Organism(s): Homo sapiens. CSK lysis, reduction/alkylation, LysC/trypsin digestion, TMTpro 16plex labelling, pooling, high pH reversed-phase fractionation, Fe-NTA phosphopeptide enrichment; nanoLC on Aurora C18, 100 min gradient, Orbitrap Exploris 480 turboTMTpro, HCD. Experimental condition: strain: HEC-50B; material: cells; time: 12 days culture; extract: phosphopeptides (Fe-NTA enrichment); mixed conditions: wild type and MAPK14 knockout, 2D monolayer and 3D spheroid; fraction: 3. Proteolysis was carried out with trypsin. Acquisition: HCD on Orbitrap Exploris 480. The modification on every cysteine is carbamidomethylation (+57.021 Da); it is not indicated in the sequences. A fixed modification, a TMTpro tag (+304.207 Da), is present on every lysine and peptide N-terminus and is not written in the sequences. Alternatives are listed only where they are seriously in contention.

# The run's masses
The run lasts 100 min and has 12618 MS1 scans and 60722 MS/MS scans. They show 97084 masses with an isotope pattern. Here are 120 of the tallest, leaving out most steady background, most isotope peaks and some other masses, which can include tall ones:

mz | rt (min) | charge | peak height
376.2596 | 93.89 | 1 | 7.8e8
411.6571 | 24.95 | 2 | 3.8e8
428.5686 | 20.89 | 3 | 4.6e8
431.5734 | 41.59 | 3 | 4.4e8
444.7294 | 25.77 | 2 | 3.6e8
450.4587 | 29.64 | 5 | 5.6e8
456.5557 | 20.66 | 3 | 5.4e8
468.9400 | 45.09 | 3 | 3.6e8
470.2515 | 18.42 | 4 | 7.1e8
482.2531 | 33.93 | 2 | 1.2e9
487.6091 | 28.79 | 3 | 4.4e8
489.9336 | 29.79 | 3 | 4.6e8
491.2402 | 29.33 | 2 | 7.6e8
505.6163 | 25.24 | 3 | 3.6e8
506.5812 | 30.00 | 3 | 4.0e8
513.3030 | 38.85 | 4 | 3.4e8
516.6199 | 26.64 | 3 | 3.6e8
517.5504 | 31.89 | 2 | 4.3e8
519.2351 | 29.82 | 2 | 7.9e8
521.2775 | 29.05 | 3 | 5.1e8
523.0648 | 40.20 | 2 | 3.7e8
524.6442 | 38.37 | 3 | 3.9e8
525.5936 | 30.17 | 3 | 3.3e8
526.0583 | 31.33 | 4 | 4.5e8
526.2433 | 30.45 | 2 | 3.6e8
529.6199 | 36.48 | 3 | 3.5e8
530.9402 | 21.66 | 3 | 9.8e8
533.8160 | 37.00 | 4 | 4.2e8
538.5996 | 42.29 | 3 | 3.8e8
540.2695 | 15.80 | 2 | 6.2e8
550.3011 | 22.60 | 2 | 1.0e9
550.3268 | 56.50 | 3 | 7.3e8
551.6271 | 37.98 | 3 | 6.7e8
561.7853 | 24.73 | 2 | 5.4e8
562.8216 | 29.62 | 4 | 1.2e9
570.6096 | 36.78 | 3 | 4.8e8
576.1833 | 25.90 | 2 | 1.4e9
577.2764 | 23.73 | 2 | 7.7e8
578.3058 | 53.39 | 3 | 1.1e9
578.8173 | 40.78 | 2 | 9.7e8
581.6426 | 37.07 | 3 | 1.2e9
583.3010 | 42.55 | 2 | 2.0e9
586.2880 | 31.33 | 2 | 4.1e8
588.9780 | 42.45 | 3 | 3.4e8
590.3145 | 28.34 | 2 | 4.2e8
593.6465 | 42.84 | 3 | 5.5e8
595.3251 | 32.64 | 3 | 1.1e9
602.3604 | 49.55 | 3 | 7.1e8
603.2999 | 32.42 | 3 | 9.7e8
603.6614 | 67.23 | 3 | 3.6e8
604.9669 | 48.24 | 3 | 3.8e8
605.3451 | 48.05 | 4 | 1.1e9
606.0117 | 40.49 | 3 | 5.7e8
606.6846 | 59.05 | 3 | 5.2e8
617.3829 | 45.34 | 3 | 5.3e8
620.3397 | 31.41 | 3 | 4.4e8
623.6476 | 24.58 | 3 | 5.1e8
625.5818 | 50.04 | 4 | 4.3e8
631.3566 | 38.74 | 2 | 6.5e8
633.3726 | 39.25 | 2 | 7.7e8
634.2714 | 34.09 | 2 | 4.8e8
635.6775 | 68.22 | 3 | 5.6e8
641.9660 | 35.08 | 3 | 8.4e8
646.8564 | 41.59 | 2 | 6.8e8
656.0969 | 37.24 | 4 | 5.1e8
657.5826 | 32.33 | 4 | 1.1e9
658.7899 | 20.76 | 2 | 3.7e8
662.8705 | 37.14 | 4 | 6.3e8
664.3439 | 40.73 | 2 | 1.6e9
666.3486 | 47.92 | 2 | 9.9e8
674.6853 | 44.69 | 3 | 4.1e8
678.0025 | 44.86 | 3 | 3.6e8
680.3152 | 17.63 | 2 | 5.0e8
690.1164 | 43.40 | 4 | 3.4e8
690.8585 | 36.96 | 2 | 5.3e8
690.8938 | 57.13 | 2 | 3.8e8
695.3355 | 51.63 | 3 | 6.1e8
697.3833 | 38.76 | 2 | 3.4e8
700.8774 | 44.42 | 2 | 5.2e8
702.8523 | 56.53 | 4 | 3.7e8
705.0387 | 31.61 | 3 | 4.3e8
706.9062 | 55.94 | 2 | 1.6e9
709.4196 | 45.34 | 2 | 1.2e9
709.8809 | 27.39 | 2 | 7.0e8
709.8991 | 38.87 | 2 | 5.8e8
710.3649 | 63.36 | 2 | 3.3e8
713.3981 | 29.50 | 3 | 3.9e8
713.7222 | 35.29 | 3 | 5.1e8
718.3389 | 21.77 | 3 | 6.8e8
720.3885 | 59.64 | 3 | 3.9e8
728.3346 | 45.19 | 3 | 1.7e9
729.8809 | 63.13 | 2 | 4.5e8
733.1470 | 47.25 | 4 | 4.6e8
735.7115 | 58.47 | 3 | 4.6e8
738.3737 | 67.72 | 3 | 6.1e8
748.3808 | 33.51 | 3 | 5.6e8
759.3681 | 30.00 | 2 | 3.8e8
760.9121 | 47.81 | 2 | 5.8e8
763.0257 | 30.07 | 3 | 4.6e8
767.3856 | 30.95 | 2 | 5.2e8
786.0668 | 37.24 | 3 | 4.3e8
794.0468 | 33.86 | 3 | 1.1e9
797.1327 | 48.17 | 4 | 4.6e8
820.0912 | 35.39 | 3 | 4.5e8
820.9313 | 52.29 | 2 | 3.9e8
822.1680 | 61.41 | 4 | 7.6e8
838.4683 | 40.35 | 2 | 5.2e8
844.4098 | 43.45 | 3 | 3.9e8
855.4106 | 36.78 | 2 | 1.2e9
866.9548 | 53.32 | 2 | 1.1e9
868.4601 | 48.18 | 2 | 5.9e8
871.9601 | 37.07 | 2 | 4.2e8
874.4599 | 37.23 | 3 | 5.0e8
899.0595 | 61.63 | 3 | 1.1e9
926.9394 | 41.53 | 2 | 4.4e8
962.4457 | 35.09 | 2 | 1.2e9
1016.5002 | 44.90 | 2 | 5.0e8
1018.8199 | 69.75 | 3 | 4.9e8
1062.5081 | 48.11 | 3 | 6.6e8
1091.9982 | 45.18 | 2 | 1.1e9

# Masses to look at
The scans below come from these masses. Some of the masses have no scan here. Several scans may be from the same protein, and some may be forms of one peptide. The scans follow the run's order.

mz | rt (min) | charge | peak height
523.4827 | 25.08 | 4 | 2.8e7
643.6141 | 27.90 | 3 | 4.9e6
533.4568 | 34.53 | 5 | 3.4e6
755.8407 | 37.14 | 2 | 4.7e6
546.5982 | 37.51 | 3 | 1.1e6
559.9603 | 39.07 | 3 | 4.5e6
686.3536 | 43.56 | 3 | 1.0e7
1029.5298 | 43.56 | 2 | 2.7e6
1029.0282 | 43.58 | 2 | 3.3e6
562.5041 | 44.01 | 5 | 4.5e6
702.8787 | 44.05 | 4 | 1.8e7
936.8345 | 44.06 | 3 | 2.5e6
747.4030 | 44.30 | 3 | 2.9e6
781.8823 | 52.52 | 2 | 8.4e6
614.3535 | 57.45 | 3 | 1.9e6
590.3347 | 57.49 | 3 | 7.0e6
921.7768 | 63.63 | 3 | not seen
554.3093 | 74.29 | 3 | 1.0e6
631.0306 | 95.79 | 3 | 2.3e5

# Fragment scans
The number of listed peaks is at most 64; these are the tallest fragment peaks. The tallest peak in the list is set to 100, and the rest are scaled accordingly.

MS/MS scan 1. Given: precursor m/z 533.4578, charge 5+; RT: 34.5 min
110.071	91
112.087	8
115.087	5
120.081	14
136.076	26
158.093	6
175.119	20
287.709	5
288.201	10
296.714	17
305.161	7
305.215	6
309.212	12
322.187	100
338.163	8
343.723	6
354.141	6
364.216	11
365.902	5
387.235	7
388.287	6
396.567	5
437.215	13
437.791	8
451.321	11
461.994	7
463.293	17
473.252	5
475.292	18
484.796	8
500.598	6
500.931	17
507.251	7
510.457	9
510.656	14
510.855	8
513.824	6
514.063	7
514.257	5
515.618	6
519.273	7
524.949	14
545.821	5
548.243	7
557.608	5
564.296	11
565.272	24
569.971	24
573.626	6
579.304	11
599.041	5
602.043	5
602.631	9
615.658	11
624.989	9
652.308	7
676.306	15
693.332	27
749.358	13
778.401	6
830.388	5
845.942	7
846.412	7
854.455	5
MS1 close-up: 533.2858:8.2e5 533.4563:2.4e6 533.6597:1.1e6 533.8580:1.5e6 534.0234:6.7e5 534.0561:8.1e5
Proposed sequence: RRS[+79.9663]DEFRPQNYHQQDFR
Chance of being right: 0.95
Next best: n/a
Protein: Chromodomain-helicase-DNA-binding protein 2 (CHD2, O14647)
Peak assignments:
immonium H	110.071
immonium R-NH3	112.087
immonium F	120.081
immonium Y	136.076
y_1-NH3	158.093
y_1	175.119
y_2-NH3	305.161
tag ion	305.215
b_2^2	309.212
y_2	322.187
y_5-H2O^2	338.163
b_3-H3PO4^2	343.723
y_3	437.215
y_4-NH3	548.243
b_10^3	557.608
y_4	565.272
y_5-NH3	676.306
y_5	693.332
y_6	830.388

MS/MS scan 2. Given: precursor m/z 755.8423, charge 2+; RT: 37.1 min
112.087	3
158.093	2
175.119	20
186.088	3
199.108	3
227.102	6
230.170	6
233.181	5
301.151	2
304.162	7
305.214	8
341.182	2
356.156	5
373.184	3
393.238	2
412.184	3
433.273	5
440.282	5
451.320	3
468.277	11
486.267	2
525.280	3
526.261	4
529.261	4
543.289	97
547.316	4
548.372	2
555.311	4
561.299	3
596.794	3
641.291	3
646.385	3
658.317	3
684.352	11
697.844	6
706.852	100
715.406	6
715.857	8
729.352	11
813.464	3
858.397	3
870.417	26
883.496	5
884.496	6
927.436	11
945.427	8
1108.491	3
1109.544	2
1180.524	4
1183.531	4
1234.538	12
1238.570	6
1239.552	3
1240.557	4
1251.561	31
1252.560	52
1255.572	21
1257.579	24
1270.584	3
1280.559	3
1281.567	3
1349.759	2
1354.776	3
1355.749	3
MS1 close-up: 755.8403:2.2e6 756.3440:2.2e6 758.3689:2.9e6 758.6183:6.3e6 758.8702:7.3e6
Proposed sequence: YSEADGLS[+79.9663]ER
Chance of being right: 0.99
Next best: n/a
Protein: Band 4.1-like protein 1 (EPB41L1, Q9H4G0)
Peak assignments:
immonium R-NH3	112.087
y_1-NH3	158.093
y_1	175.119
y_2	304.162
tag ion	305.214
y_3-H3PO4	373.184
a_1	440.282
b_1	468.277
y_4-H3PO4	486.267
y_5-H3PO4	543.289
b_2	555.311
y_6-H3PO4	658.317
b_3	684.352
precursor-H3PO4^2	706.852
y_7-H3PO4	729.352
y_8-H3PO4	858.397
b_5	870.417
b_6	927.436
y_9-H3PO4	945.427
b_8-H3PO4	1109.544

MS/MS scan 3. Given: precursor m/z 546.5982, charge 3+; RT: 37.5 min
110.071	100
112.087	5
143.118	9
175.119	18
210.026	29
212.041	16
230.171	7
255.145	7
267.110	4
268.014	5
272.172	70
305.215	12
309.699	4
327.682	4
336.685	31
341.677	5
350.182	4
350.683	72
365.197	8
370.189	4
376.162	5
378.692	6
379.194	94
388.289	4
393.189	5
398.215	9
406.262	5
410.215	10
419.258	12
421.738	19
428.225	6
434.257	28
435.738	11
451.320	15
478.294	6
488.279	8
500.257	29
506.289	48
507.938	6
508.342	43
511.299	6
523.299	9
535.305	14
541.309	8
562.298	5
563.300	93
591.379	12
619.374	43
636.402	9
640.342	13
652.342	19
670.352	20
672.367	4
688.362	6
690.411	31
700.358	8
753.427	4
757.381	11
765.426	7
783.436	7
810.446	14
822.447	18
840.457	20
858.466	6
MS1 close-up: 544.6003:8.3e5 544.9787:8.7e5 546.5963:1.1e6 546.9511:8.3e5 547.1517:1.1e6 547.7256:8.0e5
Proposed sequence: EEHGIELSS[+79.9663]PR
Chance of being right: 0.85
Next best: EEHGIELS[+79.9663]SPR - 0.15
The site of the modification is ambiguous.
Protein: Chromodomain-helicase-DNA-binding protein 2 (CHD2, O14647)
Peak assignments (first sequence):
immonium H	110.071
immonium R-NH3	112.087
y_1	175.119
y_2-NH3	255.145
internal EH	267.110
y_2	272.172
tag ion	305.215
b_3-H2O^2	341.677
b_3^2	350.683
b_4-H2O^2	370.189
b_4^2	379.194
a_1	406.262
y_4-H3PO4	428.225
b_1	434.257
b_5^2	435.738
b_6^2	500.257
a_2	535.305
y_5-H3PO4	541.309
b_2	563.300
y_6-H3PO4	670.352
a_3	672.367
b_3	700.358
b_4	757.381
y_7-H3PO4	783.436
y_8-H3PO4	840.457

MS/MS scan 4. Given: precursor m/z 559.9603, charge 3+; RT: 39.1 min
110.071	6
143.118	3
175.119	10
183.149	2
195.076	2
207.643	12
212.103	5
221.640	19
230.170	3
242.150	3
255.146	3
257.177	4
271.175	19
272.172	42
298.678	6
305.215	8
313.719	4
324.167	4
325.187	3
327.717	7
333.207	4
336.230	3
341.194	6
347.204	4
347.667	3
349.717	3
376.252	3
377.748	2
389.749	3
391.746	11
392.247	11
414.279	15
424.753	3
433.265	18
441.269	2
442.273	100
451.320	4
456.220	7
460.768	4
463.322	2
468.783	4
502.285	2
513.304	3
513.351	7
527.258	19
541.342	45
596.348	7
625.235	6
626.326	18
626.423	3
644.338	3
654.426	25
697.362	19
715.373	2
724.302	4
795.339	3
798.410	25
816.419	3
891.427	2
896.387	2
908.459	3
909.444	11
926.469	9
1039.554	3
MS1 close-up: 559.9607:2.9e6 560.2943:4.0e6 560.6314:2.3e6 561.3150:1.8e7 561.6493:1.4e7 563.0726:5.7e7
Proposed sequence: HVLQTAVADS[+79.9663]PR
Chance of being right: 0.99
Next best: n/a
Protein: Treslin (TICRR, Q7Z2Z1)
Peak assignments:
immonium H	110.071
y_1	175.119
b_1^2	221.640
internal LQ	242.150
y_2-NH3	255.146
b_2^2	271.175
y_2	272.172
tag ion	305.215
b_3^2	327.717
y_3-H3PO4	341.194
b_4^2	391.746
b_4^2 iso1	392.247
a_1	414.279
b_5-H2O^2	433.265
b_1	442.273
y_4-H3PO4	456.220
b_6-H2O^2	468.783
a_2	513.351
y_5-H3PO4	527.258
b_2	541.342
y_5	625.235
y_6-H3PO4	626.326
b_3	654.426
y_7-H3PO4	697.362
y_6	724.302
y_7	795.339
y_8-H3PO4	798.410
y_8	896.387
y_9-H3PO4	926.469
y_10-H3PO4	1039.554

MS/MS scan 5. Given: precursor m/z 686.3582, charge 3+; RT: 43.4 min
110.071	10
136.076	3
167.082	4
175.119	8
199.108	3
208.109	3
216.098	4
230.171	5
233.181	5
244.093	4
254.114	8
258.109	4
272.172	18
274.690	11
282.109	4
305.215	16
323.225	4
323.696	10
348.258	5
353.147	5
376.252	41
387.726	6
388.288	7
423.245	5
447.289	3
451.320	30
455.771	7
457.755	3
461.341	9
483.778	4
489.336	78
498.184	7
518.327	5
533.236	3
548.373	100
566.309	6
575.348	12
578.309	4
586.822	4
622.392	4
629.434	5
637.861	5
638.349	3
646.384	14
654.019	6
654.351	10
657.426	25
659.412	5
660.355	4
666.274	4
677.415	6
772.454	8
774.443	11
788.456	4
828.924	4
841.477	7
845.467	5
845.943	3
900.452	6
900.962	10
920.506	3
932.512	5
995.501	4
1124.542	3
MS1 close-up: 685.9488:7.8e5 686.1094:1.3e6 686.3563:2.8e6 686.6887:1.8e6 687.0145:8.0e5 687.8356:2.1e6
Proposed sequence: AIPADS[+79.9663]PTDQEPK
Chance of being right: 0.85
Next best: n/a
Protein: Choline/ethanolamine transporter FLVCR1 (FLVCR1, Q9Y5Y0)
Peak assignments:
internal PT	199.108
internal DQ-CO	216.098
internal DQ	244.093
internal QE	258.109
y_2^2	274.690
tag ion	305.215
a_1	348.258
b_1	376.252
y_1	451.320
a_2	461.341
b_2	489.336
y_2	548.373
a_4	629.434
b_4	657.426
y_3-H2O	659.412
y_3	677.415
b_5	772.454
y_4-NH3	788.456
b_6-H3PO4	841.477
y_5	920.506

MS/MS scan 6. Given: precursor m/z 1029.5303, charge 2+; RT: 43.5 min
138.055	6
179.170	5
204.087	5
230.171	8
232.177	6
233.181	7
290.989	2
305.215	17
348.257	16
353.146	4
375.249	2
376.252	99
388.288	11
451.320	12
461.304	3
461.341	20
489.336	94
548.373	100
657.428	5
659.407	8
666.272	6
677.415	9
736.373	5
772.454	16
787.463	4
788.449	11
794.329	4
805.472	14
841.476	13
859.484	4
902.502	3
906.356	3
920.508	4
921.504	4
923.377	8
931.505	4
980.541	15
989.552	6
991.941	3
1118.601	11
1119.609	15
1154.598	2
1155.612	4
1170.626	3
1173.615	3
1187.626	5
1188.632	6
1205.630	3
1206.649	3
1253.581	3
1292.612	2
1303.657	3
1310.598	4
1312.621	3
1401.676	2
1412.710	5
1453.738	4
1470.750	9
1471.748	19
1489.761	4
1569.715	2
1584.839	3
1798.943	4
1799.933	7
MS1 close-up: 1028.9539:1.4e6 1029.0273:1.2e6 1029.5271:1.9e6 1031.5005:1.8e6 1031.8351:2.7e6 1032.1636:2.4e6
Proposed sequence: AIPADS[+79.9663]PTDQEPK at M+1
Chance of being right: 0.95
Next best: n/a
Protein: Choline/ethanolamine transporter FLVCR1 (FLVCR1, Q9Y5Y0)
Peak assignments:
tag ion	305.215
a_1	348.257
b_1	376.252
y_1	451.320
a_2	461.341
b_2	489.336
y_2	548.373
b_4	657.428
y_3-H2O	659.407
y_3	677.415
b_5	772.454
y_4-H2O	787.463
y_4-NH3	788.449
y_4	805.472
b_6-H3PO4	841.476
y_5	920.508
y_5 iso1	921.504
y_7	1118.601
y_7 iso1	1119.609
b_9-H3PO4	1154.598
y_8-H3PO4	1187.626
y_8-H3PO4 iso1	1188.632
y_11-H3PO4	1470.750
y_11-H3PO4 iso1	1471.748

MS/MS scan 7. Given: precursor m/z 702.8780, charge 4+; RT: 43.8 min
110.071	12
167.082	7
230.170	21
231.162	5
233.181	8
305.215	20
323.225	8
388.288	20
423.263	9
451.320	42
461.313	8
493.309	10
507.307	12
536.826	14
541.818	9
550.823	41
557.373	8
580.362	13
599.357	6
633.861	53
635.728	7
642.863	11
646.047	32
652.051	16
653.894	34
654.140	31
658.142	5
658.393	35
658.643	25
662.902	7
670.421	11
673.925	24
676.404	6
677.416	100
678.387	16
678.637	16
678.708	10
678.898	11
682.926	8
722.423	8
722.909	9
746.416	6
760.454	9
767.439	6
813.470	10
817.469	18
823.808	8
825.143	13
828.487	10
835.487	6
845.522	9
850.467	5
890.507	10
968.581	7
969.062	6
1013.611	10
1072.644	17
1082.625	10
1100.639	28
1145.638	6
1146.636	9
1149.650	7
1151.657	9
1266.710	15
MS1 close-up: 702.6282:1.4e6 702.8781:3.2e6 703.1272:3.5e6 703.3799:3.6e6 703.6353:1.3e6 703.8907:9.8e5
Proposed sequence: RLPSSPASPS[+79.9663]PKGT[+79.9663]PEK
Chance of being right: 0.99
Next best: n/a
Protein: Band 4.1-like protein 1 (EPB41L1, Q9H4G0)
Peak assignments:
b_1^2	231.162
tag ion	305.215
b_5^2	423.263
y_1	451.320
b_1	461.313
b_7^2	507.307
b_8-H2O^2	541.818
b_8^2	550.823
b_2-NH3	557.373
y_2	580.362
b_10-H3PO4^2	633.861
y_7-H3PO4^2	673.925
y_3	677.416
precursor-H3PO4^4	678.387
precursor-H3PO4^4 iso1	678.637
y_7^2	722.909
y_4-H3PO4	760.454
y_5-H3PO4	817.469
b_5-NH3	828.487
b_5	845.522
b_7	1013.611
a_8	1072.644
b_8-H2O	1082.625
b_8	1100.639
b_10-H3PO4	1266.710

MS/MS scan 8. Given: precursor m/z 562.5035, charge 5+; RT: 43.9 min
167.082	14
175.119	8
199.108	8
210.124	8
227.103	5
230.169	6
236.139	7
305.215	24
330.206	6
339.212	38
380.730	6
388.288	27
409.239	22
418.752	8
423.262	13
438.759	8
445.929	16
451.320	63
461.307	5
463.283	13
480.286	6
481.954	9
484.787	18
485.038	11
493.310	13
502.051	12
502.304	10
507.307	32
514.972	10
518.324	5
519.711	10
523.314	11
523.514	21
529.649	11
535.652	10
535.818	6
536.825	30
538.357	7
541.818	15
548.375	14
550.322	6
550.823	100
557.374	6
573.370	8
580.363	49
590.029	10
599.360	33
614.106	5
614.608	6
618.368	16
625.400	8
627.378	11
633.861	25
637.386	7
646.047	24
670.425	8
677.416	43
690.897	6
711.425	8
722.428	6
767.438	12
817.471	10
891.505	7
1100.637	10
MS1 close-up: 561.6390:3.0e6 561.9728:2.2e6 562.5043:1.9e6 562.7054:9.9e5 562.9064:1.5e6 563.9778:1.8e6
The same neutral mass as scan 7, at another charge and at about the same time. Shared peaks include scan 7's b_5^2, b_7^2, b_8, b_8^2, y_1, y_2 and y_3.
Proposed sequence: RLPSSPASPS[+79.9663]PKGT[+79.9663]PEK
Chance of being right: 0.95
Next best: n/a
Protein: Band 4.1-like protein 1 (EPB41L1, Q9H4G0)
Peak assignments:
internal PE-CO	199.108
internal PE	227.103
tag ion	305.215
y_3-H2O^2	330.206
y_3^2	339.212
y_4-H3PO4^2	380.730
y_5-H3PO4^2	409.239
b_5^2	423.262
y_1	451.320
b_7^2	507.307
b_8-H2O^2	541.818
b_8^2	550.823
b_2-NH3	557.374
y_2	580.363
b_10-H3PO4^2	633.861
y_3	677.416
y_5-H3PO4	817.471
b_8	1100.637

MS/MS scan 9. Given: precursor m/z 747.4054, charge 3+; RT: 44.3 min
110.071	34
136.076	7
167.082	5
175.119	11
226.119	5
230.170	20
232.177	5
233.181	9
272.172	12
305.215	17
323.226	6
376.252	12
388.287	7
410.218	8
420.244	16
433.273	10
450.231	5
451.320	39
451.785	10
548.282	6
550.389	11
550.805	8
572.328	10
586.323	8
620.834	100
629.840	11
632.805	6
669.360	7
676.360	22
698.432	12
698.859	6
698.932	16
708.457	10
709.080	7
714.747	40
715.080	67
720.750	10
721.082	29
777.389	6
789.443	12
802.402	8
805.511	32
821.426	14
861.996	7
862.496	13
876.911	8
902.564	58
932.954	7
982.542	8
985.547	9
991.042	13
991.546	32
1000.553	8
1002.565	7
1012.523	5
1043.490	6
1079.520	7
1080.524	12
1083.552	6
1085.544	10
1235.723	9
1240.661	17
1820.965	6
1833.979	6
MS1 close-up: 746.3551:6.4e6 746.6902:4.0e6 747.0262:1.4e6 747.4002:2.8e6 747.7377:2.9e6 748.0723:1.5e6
Proposed sequence: DGGERPLAAS[+79.9663]PPGTVK
Chance of being right: 0.99
Next best: n/a
Protein: Protein Wiz (WIZ, O95785)
Peak assignments:
tag ion	305.215
b_5^2	410.218
b_1	420.244
b_6-NH3^2	450.231
y_1	451.320
y_6^2	451.785
y_2	550.389
b_8^2	550.805
b_9^2	586.323
b_10-H3PO4^2	620.834
b_11-H3PO4^2	669.360
y_4	708.457
precursor-H3PO4^3	714.747
precursor-H3PO4^3 iso1	715.080
y_12^2	789.443
b_5-NH3	802.402
y_5	805.511
y_15-H3PO4^2	861.996
y_15-H3PO4^2 iso1	862.496
y_6	902.564
b_10-H3PO4	1240.661
y_15	1820.965

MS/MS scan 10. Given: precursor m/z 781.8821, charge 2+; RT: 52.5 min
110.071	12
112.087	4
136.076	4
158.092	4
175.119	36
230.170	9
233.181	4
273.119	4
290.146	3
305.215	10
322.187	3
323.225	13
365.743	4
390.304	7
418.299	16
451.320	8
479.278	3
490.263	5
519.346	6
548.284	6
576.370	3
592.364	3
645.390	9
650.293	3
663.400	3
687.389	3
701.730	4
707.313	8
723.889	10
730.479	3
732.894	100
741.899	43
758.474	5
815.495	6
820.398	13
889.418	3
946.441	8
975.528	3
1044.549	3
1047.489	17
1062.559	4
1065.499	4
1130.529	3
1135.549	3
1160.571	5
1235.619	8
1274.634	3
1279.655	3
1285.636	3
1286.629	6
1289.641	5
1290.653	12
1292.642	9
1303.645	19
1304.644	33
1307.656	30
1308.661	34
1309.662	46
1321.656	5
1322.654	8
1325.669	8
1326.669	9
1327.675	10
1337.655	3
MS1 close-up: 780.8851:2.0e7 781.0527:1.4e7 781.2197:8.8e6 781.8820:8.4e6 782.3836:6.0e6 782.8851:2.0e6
Proposed sequence: LTGS[+79.9663]LGCSIDR
Chance of being right: 0.99
Next best: n/a
Protein: Lysosomal-trafficking regulator (LYST, Q99698)
Peak assignments:
immonium R-NH3	112.087
y_1-NH3	158.092
y_1	175.119
y_2-NH3	273.119
y_2	290.146
tag ion	305.215
a_1	390.304
b_1	418.299
y_4	490.263
b_2	519.346
b_3	576.370
b_4-H3PO4	645.390
y_5	650.293
y_6	707.313
precursor-H3PO4^2	732.894
b_5-H3PO4	758.474
b_6-H3PO4	815.495
y_7	820.398
y_8-H3PO4	889.418
y_9-H3PO4	946.441
b_7-H3PO4	975.528
y_10-H3PO4	1047.489
b_8-H3PO4	1062.559

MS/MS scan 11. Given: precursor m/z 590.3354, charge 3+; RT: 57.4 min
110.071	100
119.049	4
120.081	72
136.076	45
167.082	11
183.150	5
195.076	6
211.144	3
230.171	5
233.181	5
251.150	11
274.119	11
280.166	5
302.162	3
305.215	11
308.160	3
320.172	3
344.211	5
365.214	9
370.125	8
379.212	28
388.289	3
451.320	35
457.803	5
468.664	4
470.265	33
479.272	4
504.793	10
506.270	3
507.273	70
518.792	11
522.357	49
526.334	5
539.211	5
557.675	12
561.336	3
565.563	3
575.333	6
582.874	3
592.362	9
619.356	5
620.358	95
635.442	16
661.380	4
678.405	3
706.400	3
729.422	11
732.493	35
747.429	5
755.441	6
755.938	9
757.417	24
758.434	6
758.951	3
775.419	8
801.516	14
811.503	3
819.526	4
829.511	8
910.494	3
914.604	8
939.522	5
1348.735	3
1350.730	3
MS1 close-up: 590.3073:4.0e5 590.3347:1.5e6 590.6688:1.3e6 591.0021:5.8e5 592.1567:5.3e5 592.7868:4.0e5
Proposed sequence: SDLHIS[+79.9663]PLAK
Chance of being right: 0.99
Next best: n/a
Protein: Protein Wiz (WIZ, O95785)
Peak assignments:
immonium H	110.071
internal PL-CO	183.150
internal PL	211.144
internal LH	251.150
tag ion	305.215
b_4^2	379.212
y_1	451.320
y_6-H3PO4^2	457.803
b_6-H3PO4^2	470.265
b_2	507.273
b_7-H3PO4^2	518.792
y_2	522.357
y_7-H3PO4^2	526.334
precursor-H3PO4^3	557.675
y_8-H3PO4^2	582.874
a_3	592.362
b_3	620.358
y_3	635.442
a_4	729.422
y_4	732.493
b_4	757.417
y_5-H3PO4	801.516
y_6-H3PO4	914.604
b_6-H3PO4	939.522

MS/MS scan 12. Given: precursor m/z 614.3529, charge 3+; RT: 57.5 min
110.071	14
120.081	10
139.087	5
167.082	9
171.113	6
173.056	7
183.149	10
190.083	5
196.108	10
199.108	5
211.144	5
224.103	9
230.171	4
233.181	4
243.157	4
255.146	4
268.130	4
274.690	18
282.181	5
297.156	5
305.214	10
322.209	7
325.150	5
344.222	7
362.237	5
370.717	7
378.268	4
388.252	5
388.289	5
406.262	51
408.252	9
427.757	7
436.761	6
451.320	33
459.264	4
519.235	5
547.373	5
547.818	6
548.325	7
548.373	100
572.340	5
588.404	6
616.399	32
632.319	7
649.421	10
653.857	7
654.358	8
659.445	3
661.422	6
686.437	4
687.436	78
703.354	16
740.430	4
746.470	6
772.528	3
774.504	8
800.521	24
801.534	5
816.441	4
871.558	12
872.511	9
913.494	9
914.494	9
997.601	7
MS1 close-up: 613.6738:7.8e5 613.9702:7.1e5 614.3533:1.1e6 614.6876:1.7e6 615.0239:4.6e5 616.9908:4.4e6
Proposed sequence: TPLALAGS[+79.9663]PTPK
Chance of being right: 0.99
Next best: n/a
Protein: Protein Wiz (WIZ, O95785)
Peak assignments:
internal PT-CO	171.113
internal PL-CO	183.149
internal PT	199.108
internal PL	211.144
y_2^2	274.690
internal PLA	282.181
tag ion	305.214
a_1	378.268
b_1	406.262
y_5-H3PO4^2	408.252
y_6-H3PO4^2	436.761
y_1	451.320
y_2	548.373
a_3	588.404
b_3	616.399
y_3	649.421
a_4	659.445
b_4	687.436
y_4	746.470
a_5	772.528
b_5	800.521
b_6	871.558
y_6-H3PO4	872.511
b_8-H3PO4	997.601

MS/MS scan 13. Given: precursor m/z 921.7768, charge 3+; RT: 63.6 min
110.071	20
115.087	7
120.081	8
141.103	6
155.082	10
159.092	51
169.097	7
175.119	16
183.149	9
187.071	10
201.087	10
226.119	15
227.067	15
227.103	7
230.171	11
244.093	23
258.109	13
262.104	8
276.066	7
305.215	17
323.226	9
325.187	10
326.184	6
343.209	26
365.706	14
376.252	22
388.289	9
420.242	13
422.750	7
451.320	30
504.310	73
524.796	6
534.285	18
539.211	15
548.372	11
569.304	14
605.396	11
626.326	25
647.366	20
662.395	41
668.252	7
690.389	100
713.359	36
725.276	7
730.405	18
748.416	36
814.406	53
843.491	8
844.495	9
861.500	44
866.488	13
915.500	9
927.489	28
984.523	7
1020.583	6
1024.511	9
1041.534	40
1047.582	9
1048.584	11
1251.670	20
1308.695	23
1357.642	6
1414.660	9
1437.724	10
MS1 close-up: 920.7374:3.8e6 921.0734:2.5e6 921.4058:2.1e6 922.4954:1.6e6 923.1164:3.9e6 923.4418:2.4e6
Proposed sequence: AQWPQS[+79.9663]EDEGPLNLTSGPEPAR
Chance of being right: 0.90
Next best: n/a
Protein: Protein Wiz (WIZ, O95785)
Peak assignments:
internal PA-CO	141.103
internal GP	155.082
immonium W	159.092
internal PA	169.097
y_1	175.119
internal EG	187.071
internal PQ	226.119
internal PE	227.103
tag ion	305.215
internal PLN	325.187
y_3-NH3	326.184
y_3	343.209
b_1	376.252
b_2	504.310
y_5	569.304
y_6	626.326
a_3	662.395
b_3	690.389
y_7	713.359
y_8	814.406
b_5	915.500
y_9	927.489
b_6-H3PO4	984.523
y_10-NH3	1024.511
y_10	1041.534
y_12	1251.670
y_13	1308.695
b_9-H3PO4	1357.642
b_10-H3PO4	1414.660
y_14	1437.724

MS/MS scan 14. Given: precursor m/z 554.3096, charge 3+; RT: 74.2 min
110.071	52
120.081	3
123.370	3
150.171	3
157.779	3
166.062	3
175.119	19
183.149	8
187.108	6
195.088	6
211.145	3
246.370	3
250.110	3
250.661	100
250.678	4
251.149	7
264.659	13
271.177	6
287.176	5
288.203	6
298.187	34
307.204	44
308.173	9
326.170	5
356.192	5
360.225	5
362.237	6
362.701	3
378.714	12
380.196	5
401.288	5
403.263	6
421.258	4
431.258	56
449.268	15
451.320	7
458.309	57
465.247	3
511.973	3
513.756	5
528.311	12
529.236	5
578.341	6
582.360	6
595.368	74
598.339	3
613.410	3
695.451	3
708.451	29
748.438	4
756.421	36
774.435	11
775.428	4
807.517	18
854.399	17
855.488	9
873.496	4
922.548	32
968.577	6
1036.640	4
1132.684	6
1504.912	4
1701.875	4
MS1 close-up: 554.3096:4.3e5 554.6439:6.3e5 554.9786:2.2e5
Proposed sequence: GS[+79.9663]PIDVLHGLIR
Chance of being right: 0.99
Next best: n/a
Protein: a variant or close relative of Protein Wiz (WIZ, O95785)
Peak assignments:
immonium H	110.071
y_1	175.119
internal PI-CO	183.149
internal HG	195.088
internal PI	211.145
internal LH	251.149
y_2-NH3	271.177
y_2	288.203
y_5^2	298.187
internal LHG	308.173
internal PID	326.170
b_1	362.237
y_3	401.288
internal LHGL	421.258
b_2-H3PO4	431.258
y_4	458.309
internal DVLH	465.247
b_3-H3PO4	528.311
b_2	529.236
y_5-NH3	578.341
y_5	595.368
y_6	708.451
b_5-H3PO4	756.421
y_7	807.517
b_5	854.399
b_6-H3PO4	855.488
y_8	922.548
b_7-H3PO4	968.577
y_10	1132.684

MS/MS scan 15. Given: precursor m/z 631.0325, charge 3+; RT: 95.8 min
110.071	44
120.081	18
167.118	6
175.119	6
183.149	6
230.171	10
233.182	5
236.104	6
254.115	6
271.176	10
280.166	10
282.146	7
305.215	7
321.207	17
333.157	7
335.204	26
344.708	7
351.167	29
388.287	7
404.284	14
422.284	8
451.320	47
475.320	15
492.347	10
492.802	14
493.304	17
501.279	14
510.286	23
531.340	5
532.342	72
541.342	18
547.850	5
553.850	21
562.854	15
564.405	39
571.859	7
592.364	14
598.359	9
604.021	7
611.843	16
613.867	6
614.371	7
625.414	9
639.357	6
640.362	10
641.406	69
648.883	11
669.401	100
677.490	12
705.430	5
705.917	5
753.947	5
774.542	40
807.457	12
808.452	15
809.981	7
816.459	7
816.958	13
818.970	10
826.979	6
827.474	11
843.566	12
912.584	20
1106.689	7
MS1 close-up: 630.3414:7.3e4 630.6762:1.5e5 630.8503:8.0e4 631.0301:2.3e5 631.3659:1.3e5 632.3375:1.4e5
Proposed sequence: GLGHPPSS[+79.9663]PLLK
Chance of being right: 0.85
Next best: n/a
Protein: Protein Wiz (WIZ, O95785)
Peak assignments:
immonium H	110.071
internal PPS	282.146
tag ion	305.215
b_4^2	335.204
y_5-H3PO4^2	422.284
y_1	451.320
b_2	475.320
b_8-H3PO4^2	510.286
b_3	532.342
y_8-H3PO4^2	562.854
y_2	564.405
y_8^2	611.843
a_4	641.406
b_4	669.401
y_3	677.490
y_4	774.542
y_5-H3PO4	843.566

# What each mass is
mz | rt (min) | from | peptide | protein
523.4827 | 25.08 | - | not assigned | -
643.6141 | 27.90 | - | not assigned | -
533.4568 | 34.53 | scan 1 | RRS[+79.9663]DEFRPQNYHQQDFR | CHD2
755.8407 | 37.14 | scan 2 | YSEADGLS[+79.9663]ER | EPB41L1
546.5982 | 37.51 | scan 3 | EEHGIELSS[+79.9663]PR (site uncertain) | CHD2
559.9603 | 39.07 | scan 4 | HVLQTAVADS[+79.9663]PR | TICRR
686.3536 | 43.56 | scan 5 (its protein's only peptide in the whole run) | AIPADS[+79.9663]PTDQEPK | FLVCR1 (rests on one peptide)
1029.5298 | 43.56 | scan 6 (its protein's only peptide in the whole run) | AIPADS[+79.9663]PTDQEPK at M+1 | FLVCR1 (rests on one peptide)
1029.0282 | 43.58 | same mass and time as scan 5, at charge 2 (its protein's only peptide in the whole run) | AIPADS[+79.9663]PTDQEPK | FLVCR1 (rests on one peptide)
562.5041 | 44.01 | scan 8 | RLPSSPASPS[+79.9663]PKGT[+79.9663]PEK | EPB41L1
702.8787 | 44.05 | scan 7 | RLPSSPASPS[+79.9663]PKGT[+79.9663]PEK | EPB41L1
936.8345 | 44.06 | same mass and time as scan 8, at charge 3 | RLPSSPASPS[+79.9663]PKGT[+79.9663]PEK | EPB41L1
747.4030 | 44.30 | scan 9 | DGGERPLAAS[+79.9663]PPGTVK | WIZ
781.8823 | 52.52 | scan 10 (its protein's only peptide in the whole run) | LTGS[+79.9663]LGCSIDR | LYST (rests on one peptide)
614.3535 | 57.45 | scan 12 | TPLALAGS[+79.9663]PTPK | WIZ
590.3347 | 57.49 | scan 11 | SDLHIS[+79.9663]PLAK | WIZ
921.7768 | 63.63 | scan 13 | AQWPQS[+79.9663]EDEGPLNLTSGPEPAR | WIZ
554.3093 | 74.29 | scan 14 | GS[+79.9663]PIDVLHGLIR | a variant or close relative of WIZ
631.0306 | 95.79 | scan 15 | GLGHPPSS[+79.9663]PLLK | WIZ

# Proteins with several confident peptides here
- Scans 1 and 3: 2 peptides of Chromodomain-helicase-DNA-binding protein 2 (CHD2, O14647). These scans cover residues 1357-1367 and 1726-1742 of its 1828 residues.
- Scans 2, 7 and 8: 2 peptides of Band 4.1-like protein 1 (EPB41L1, Q9H4G0). These scans cover residues 68-77 and 537-553 of its 881 residues.
- Scans 9, 11, 12, 13, 14 and 15: 6 peptides of Protein Wiz (WIZ, O95785) or of its close relatives.